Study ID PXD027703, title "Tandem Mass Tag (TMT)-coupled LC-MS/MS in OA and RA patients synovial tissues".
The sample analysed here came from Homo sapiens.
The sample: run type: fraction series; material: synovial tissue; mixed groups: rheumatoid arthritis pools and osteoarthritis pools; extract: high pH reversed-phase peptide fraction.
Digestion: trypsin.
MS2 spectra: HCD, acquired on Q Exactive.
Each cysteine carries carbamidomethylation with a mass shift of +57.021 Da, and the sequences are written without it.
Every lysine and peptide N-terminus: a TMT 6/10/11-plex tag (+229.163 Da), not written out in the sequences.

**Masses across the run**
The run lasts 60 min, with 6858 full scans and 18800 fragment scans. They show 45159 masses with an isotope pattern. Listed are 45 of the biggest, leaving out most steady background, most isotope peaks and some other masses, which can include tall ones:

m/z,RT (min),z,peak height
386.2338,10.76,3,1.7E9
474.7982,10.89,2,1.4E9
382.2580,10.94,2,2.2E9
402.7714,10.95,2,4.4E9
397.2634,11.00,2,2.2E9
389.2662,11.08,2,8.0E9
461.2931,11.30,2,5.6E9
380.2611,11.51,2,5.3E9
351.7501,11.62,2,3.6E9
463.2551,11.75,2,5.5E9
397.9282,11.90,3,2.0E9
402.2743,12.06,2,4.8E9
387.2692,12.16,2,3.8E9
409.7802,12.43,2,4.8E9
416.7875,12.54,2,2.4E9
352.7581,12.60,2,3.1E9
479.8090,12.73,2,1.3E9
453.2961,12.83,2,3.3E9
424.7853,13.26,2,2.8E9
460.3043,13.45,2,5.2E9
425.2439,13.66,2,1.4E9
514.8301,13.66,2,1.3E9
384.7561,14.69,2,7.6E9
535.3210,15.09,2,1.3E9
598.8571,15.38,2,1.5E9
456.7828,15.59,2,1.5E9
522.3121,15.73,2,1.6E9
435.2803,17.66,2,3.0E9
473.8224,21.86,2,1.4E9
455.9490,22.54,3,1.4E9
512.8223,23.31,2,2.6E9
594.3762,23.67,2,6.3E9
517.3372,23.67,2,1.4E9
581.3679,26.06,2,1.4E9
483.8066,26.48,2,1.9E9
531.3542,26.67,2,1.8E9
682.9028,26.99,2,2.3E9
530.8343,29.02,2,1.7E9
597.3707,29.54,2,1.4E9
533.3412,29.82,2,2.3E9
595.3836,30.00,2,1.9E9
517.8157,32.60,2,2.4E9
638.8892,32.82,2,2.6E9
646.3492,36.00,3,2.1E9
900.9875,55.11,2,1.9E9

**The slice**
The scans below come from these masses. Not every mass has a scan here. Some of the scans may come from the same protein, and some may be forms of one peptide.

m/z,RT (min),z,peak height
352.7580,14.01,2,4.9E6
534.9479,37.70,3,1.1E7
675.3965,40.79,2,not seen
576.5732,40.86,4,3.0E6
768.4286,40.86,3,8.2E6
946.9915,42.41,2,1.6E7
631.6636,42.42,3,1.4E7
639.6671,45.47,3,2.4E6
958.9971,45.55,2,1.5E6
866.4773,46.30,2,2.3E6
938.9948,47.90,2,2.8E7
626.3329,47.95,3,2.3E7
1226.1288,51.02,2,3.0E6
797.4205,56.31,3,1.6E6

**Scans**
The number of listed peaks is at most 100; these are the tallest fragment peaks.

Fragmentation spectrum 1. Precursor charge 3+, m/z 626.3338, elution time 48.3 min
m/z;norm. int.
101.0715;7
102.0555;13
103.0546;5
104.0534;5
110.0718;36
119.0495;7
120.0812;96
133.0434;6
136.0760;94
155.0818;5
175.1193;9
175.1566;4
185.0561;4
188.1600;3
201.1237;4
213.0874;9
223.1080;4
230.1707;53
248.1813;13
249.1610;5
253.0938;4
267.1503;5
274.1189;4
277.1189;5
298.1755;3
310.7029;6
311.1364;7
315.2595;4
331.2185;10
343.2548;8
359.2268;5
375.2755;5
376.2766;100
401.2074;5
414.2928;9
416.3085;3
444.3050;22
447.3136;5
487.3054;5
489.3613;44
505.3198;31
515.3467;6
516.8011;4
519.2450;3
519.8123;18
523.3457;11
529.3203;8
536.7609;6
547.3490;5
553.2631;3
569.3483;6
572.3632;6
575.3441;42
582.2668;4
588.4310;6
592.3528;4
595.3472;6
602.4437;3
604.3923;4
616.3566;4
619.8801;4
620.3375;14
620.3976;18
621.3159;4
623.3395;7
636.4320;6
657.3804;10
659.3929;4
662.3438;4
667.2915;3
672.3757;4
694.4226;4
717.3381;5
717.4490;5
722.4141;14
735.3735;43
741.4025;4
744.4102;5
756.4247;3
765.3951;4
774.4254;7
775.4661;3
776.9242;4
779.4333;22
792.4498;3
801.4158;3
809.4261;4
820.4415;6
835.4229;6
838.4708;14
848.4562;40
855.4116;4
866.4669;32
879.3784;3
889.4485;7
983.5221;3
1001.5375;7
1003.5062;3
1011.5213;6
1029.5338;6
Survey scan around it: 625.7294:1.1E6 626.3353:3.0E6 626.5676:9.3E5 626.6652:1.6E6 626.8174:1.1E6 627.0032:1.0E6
Best candidate: TLMFGSYLDDEK [high, 99%]
Source protein: Alpha-1-acid glycoprotein 2 (ORM2, P19652)
Peak assignments:
mz,ion
102.06,imm E
104.05,imm M
120.08,imm F
136.08,imm Y
230.17,whole tag
331.22,b1
376.28,y1
416.31,a2
444.31,b2
487.31,y2-H2O
505.32,y2
547.35,a3
575.34,b3
722.41,b4
735.37,y4
779.43,b5
838.47,a6
848.46,y5
866.47,b6
1001.54,a7
1011.52,y6
1029.53,b7

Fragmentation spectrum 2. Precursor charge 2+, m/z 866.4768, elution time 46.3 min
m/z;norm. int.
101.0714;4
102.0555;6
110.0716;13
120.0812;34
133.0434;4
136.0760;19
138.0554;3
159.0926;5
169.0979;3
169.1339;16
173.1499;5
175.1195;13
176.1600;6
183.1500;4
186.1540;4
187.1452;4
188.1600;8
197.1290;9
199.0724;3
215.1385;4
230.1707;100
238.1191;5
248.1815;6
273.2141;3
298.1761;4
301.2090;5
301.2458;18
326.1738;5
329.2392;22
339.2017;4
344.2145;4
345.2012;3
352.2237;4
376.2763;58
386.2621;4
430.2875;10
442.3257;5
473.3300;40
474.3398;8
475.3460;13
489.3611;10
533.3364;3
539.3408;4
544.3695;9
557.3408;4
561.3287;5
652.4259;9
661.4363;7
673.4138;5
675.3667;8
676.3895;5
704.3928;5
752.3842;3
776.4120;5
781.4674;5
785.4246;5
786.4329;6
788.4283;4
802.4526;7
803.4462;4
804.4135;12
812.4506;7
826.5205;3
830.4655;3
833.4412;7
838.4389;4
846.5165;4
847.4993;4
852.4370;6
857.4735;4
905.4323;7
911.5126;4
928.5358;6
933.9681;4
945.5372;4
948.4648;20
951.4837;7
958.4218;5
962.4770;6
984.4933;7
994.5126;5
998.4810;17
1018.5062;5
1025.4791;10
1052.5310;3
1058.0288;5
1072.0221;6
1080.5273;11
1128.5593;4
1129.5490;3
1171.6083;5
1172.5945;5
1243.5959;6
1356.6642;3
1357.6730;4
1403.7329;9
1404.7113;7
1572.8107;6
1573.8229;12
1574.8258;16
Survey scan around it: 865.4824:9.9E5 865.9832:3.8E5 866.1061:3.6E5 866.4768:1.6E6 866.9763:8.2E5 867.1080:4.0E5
Best candidate: VTMNEFEYLK [high, 99%]
Source protein: RAC-alpha serine/threonine-protein kinase (AKT1, P31749)
Peak assignments:
mz,ion
102.06,imm E
120.08,imm F
136.08,imm Y
230.17,whole tag
301.25,a1
329.24,b1
376.28,y1
430.29,b2
489.36,y2
533.34,a3
561.33,b3
652.43,y3
675.37,b4
781.47,y4
804.41,b5
857.47,p-H2O++
911.51,y5-NH3
928.54,y5
951.48,b6
1052.53,a7
1080.53,b7
1243.60,b8
1356.66,b9
1357.67,b9 13C

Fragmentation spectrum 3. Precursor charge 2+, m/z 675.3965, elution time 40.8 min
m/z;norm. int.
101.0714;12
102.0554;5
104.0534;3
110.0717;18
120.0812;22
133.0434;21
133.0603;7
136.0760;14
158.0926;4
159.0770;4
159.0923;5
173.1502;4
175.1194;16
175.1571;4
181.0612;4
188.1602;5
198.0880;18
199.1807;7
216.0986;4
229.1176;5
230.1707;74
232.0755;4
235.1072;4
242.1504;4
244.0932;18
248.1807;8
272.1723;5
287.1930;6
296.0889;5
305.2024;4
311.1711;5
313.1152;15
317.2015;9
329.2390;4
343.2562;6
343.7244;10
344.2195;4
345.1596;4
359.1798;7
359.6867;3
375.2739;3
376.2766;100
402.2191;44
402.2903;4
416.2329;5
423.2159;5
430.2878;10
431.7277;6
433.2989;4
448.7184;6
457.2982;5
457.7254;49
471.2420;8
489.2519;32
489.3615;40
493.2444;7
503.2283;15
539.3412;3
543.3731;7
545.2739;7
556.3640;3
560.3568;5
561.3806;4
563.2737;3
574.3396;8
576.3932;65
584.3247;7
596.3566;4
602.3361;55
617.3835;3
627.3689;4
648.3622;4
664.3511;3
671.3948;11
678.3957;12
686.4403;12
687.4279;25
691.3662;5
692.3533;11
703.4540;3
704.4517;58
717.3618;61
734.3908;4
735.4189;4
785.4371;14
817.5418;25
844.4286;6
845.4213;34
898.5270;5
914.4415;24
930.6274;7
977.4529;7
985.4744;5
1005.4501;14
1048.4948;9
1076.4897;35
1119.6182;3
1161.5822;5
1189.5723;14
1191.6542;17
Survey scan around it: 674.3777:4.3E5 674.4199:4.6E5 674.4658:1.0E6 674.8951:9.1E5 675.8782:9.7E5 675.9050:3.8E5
Best candidate: GGIVDNILYR picked at isotope +1 [fairly high, 90%]
Source protein: Cytochrome c oxidase subunit 7A1, mitochondrial (COX7A1, P24310)
Peak assignments:
mz,ion
136.08,imm Y
158.09,y1-NH3
175.12,y1
230.17,whole tag
287.19,b1
457.30,b3
556.36,b4
671.39,b5
678.40,y5
785.44,b6
898.53,b7

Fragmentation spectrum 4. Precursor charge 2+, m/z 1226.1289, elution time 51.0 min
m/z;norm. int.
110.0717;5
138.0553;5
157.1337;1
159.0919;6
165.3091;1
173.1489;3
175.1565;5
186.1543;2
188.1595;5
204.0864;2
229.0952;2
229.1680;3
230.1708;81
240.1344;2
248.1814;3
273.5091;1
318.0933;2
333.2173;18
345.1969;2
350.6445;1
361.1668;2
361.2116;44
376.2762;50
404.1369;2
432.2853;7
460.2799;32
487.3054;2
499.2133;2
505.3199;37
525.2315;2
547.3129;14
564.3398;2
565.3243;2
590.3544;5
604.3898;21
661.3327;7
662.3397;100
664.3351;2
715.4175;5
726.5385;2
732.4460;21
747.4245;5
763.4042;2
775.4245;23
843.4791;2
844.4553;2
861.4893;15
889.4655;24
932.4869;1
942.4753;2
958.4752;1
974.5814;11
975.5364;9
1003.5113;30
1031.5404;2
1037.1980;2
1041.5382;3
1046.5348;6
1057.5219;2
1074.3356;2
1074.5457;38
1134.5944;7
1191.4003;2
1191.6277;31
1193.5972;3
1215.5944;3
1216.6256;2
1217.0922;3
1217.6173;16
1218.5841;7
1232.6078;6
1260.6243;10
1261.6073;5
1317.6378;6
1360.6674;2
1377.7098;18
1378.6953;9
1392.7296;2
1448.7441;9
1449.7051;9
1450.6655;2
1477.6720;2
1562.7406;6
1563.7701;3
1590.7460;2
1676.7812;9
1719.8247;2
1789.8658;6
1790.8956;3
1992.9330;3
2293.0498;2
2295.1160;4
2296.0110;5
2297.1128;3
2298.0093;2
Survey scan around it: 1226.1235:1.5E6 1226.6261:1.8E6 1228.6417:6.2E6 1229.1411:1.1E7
Best candidate: MVSDINNAWGCLEQVEK [high, 99%]
Source protein: Alpha-actinin-1 (ACTN1, P12814)
Peak assignments:
mz,ion
159.09,imm W
229.10,internal-NN
230.17,whole tag
333.22,a1
361.21,b1
376.28,y1
404.14,internal-WGC
432.29,a2
460.28,b2
487.31,y2-H2O
505.32,y2
547.31,b3
604.39,y3
662.34,b4
715.42,y4-NH3
732.45,y4
747.42,a5
775.42,b5
843.48,y5-H2O
844.46,y5-NH3
861.49,y5
889.47,b6
974.58,y6
1003.51,b7
1057.52,b8-NH3
1074.55,b8
1134.59,y7
1191.63,y8
1217.62,p-NH3++
1260.62,b9
1317.64,b10
1360.67,y9-NH3
1377.71,y9
1448.74,y10
1477.67,b11
1719.82,b13

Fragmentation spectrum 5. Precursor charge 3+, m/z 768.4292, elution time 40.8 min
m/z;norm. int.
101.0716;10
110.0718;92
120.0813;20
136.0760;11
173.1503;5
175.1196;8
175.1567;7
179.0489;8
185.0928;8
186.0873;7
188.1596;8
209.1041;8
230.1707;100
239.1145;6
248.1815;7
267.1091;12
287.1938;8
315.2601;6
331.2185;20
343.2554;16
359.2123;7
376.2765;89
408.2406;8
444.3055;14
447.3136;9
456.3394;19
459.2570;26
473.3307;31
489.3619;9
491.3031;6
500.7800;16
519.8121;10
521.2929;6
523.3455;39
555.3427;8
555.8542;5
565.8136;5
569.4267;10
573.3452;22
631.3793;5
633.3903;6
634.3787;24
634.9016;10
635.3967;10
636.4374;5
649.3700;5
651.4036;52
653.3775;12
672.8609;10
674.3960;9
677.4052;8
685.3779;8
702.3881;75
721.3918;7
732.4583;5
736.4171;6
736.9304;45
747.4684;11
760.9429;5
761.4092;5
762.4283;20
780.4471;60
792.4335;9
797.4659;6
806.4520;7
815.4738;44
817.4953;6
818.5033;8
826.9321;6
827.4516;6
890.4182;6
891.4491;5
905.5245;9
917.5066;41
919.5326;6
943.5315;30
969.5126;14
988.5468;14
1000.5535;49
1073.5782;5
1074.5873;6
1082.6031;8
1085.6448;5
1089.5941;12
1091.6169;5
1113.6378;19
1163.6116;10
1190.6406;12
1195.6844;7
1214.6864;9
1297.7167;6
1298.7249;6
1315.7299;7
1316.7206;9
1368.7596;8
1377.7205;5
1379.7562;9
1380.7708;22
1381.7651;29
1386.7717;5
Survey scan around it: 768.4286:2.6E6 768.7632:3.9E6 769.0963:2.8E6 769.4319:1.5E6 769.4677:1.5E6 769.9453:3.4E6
Best candidate: TIEEIQGLTTAHEQFK [high, 99%]
Source protein: Alpha-actinin-1 (ACTN1, P12814)
Peak assignments:
mz,ion
101.07,imm Q
110.07,imm H
120.08,imm F
186.09,internal-QG
209.10,internal-AH
230.17,whole tag
239.11,internal-HE-CO
267.11,internal-HE
331.22,b1
376.28,y1
444.31,b2
459.26,y5++
523.35,y2
573.35,b3
633.39,y3-H2O
634.38,y3-NH3
651.40,y3
674.40,a4
702.39,b4
780.45,y4
797.47,b5-H2O
815.47,b5
917.51,y5
943.53,b6
988.55,y6
1000.55,b7
1085.64,a8
1089.59,y7
1113.64,b8
1190.64,y8
1214.69,b9
1297.72,b10-H2O
1298.72,b10-H2O 13C
1315.73,b10
1368.76,b11-H2O
1386.77,b11

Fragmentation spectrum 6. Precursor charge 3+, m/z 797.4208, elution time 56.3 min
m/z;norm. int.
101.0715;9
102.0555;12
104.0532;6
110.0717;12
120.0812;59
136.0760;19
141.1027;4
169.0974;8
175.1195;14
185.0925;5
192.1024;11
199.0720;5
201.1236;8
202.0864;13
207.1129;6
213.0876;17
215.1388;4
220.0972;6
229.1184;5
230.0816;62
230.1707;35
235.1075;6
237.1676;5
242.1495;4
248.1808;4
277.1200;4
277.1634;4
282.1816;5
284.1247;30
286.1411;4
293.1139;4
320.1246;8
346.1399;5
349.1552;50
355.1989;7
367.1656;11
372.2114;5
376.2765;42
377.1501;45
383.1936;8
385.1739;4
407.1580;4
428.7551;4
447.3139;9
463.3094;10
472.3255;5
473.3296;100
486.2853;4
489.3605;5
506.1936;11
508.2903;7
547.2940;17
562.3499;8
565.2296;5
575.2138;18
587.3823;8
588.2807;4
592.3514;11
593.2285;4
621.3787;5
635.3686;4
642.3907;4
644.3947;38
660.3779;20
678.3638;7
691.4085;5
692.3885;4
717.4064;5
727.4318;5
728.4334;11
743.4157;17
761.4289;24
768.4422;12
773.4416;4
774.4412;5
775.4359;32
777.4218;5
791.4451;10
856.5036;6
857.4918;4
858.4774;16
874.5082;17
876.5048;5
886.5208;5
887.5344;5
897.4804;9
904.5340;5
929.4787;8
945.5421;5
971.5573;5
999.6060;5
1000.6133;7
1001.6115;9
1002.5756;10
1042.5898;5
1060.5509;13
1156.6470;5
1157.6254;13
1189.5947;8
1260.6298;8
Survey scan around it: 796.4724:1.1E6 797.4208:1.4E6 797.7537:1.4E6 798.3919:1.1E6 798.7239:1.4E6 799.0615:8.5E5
Best candidate: ESTITLQQAEYEFLSFVR [high, 99%]
Source protein: Oligoribonuclease, mitochondrial (REXO2, Q9Y3B8)
Peak assignments:
mz,ion
101.07,imm Q
102.06,imm E
120.08,imm F
136.08,imm Y
175.12,y1
230.17,whole tag
508.29,y4
547.29,b3
621.38,y5
660.38,b4
743.42,b5-H2O
761.43,b5
768.44,y6
856.50,b6-H2O
874.51,b6
897.48,y7
1002.58,b7
1060.55,y8
1189.59,y9
1260.63,y10

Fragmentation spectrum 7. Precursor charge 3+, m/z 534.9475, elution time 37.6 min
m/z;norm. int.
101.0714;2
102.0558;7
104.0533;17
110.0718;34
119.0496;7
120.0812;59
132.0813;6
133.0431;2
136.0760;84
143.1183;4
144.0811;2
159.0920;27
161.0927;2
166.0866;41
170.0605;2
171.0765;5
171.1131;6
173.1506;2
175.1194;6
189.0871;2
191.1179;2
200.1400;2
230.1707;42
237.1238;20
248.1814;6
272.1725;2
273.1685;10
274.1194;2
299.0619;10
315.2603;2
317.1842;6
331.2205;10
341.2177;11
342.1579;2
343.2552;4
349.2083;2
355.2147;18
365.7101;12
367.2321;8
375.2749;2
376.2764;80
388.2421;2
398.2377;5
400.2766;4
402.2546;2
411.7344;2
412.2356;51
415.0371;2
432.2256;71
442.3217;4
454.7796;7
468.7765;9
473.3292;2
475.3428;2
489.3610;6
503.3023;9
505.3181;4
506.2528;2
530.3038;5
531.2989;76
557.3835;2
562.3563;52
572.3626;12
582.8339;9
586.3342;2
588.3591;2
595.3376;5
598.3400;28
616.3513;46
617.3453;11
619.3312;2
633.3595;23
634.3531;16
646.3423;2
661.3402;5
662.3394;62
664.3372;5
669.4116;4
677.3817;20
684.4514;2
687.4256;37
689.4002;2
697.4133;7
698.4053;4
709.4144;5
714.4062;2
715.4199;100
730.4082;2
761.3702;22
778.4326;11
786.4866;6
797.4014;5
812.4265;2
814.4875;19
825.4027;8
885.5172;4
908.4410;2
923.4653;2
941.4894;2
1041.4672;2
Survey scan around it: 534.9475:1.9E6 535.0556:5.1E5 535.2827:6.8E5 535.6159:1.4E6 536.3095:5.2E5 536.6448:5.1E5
Best candidate: SDVMYTDWK [high, 99%]
Source protein: Alpha-1-acid glycoprotein 2 (ORM2, P19652)
Peak assignments:
mz,ion
104.05,imm M
136.08,imm Y
159.09,imm W
230.17,whole tag
273.17,y2-NH3++
376.28,y1
432.23,b2
503.30,a3
531.30,b3
562.36,y2
662.34,b4
677.38,y3
778.43,y4
825.40,b5
908.44,b6-H2O
941.49,y5

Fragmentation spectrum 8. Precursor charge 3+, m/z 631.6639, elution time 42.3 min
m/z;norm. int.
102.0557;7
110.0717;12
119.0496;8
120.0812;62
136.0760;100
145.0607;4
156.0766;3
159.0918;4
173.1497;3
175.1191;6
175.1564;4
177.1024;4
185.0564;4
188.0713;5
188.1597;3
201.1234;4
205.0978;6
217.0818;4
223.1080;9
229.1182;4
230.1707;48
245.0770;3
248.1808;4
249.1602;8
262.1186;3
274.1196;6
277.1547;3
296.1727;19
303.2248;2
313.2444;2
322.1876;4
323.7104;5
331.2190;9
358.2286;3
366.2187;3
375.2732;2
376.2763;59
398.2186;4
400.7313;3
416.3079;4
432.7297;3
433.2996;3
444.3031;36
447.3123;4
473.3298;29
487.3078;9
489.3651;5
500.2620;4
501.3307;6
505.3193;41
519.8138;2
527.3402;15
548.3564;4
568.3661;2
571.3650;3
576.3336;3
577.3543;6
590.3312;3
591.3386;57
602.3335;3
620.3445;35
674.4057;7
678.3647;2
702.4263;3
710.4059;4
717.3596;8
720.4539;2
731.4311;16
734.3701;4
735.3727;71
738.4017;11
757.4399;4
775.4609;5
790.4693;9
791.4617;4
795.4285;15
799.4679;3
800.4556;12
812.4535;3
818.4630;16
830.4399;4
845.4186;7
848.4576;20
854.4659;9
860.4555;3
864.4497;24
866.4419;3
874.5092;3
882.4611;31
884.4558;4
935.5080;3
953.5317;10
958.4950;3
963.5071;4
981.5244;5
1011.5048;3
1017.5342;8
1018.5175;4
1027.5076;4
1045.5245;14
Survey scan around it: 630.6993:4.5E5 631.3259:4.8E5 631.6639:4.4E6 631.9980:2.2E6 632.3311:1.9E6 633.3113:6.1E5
Against scan 1, the neutral mass is about 15.99 Da heavier. The peaks in common include scan 1's b1, b2, y1, y2, y4 and y5. Shifted by that mass: that scan's b3 to 591.34, b4 to 738.40, b5 to 795.43, b6 to 882.46, b7 to 1045.52.
Best candidate: TLM[+15.9949]FGSYLDDEK [high, 99%]
Source protein: Alpha-1-acid glycoprotein 2 (ORM2, P19652)
Peak assignments:
mz,ion
102.06,imm E
120.08,imm F
136.08,imm Y
145.06,internal-GS
177.10,internal-FG-CO
201.12,internal-LD-CO
205.10,internal-FG
217.08,internal-DE-CO
229.12,internal-LD
230.17,whole tag
245.08,internal-DE
249.16,internal-YL-CO
277.15,internal-YL
303.22,a1
331.22,b1
376.28,y1
416.31,a2
444.30,b2
487.31,y2-H2O
505.32,y2
527.34,b3-CH4SO
591.34,b3
602.33,y3-H2O
620.34,y3
674.41,b4-CH4SO
717.36,y4-H2O
731.43,b5-CH4SO
735.37,y4
738.40,b4
795.43,b5
818.46,b6-CH4SO
830.44,y5-H2O
848.46,y5
854.47,a6
864.45,b6-H2O
882.46,b6
981.52,b7-CH4SO
1017.53,a7
1027.51,b7-H2O
1045.52,b7

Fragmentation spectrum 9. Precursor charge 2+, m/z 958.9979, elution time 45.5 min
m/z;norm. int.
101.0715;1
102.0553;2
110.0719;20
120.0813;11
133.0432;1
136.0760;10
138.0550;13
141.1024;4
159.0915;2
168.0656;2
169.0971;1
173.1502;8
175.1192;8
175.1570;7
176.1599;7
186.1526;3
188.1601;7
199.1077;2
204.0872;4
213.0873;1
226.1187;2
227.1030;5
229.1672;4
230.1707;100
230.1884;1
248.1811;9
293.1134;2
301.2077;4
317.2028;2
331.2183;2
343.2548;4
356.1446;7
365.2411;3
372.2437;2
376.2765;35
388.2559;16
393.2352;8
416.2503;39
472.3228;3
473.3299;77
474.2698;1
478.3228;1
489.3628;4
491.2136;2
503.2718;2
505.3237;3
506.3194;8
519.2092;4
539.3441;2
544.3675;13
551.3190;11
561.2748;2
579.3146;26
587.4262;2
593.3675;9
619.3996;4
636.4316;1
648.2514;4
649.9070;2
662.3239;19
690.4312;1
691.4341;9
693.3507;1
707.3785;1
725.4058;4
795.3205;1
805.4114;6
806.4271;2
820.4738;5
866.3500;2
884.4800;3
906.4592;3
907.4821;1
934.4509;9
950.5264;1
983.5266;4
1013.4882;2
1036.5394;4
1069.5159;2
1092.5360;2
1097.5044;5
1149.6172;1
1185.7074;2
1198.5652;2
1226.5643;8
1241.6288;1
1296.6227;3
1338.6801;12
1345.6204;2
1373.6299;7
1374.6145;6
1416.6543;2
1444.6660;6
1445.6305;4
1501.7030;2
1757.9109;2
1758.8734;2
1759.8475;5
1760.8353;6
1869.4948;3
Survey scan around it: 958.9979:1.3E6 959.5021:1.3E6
Best candidate: WYPEEYEFAPK [high, 99%]
Source protein: Oligoribonuclease, mitochondrial (REXO2, Q9Y3B8)
Peak assignments:
mz,ion
102.06,imm E
120.08,imm F
136.08,imm Y
141.10,internal-AP-CO
159.09,imm W
169.10,internal-AP
199.11,internal-PE-CO
227.10,internal-PE
230.17,whole tag
293.11,internal-EY
356.14,internal-PEE
376.28,y1
388.26,a1
416.25,b1
473.33,y2
519.21,internal-YPEE
544.37,y3
551.32,a2
579.31,b2
648.25,internal-PEEYE
691.43,y4
795.32,internal-PEEYEF
805.41,b4
820.47,y5
906.46,a5
934.45,b5
1198.57,a7
1226.56,b7
1241.63,y8
1338.68,y9
1373.63,b8
1444.67,b9

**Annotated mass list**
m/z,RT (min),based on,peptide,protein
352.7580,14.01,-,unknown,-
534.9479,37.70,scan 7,SDVMYTDWK,ORM2
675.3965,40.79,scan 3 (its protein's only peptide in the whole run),GGIVDNILYR picked at isotope +1,COX7A1 (rests on one peptide)
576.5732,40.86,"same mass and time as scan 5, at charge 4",TIEEIQGLTTAHEQFK,ACTN1
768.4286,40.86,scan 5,TIEEIQGLTTAHEQFK,ACTN1
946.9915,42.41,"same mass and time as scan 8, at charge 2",TLM[+15.9949]FGSYLDDEK,ORM2
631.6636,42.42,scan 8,TLM[+15.9949]FGSYLDDEK,ORM2
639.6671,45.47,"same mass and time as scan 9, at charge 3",WYPEEYEFAPK,REXO2
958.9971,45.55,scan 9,WYPEEYEFAPK,REXO2
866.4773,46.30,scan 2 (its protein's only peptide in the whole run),VTMNEFEYLK,AKT1 (rests on one peptide)
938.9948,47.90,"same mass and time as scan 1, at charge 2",TLMFGSYLDDEK,ORM2
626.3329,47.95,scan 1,TLMFGSYLDDEK,ORM2
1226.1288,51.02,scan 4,MVSDINNAWGCLEQVEK,ACTN1
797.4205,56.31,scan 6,ESTITLQQAEYEFLSFVR,REXO2

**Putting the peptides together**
- Scans 1, 7 and 8: 2 peptides of Alpha-1-acid glycoprotein 2 (ORM2, P19652). These scans cover residues 127-138 and 171-179 of its 201 residues.
- Scans 4 and 5: 2 peptides of Alpha-actinin-1 (ACTN1, P12814). These scans cover residues 360-376 and 540-555 of its 892 residues.
- Scans 6 and 9: 2 peptides of Oligoribonuclease, mitochondrial (REXO2, Q9Y3B8). These scans cover residues 112-129 and 179-189 of its 237 residues.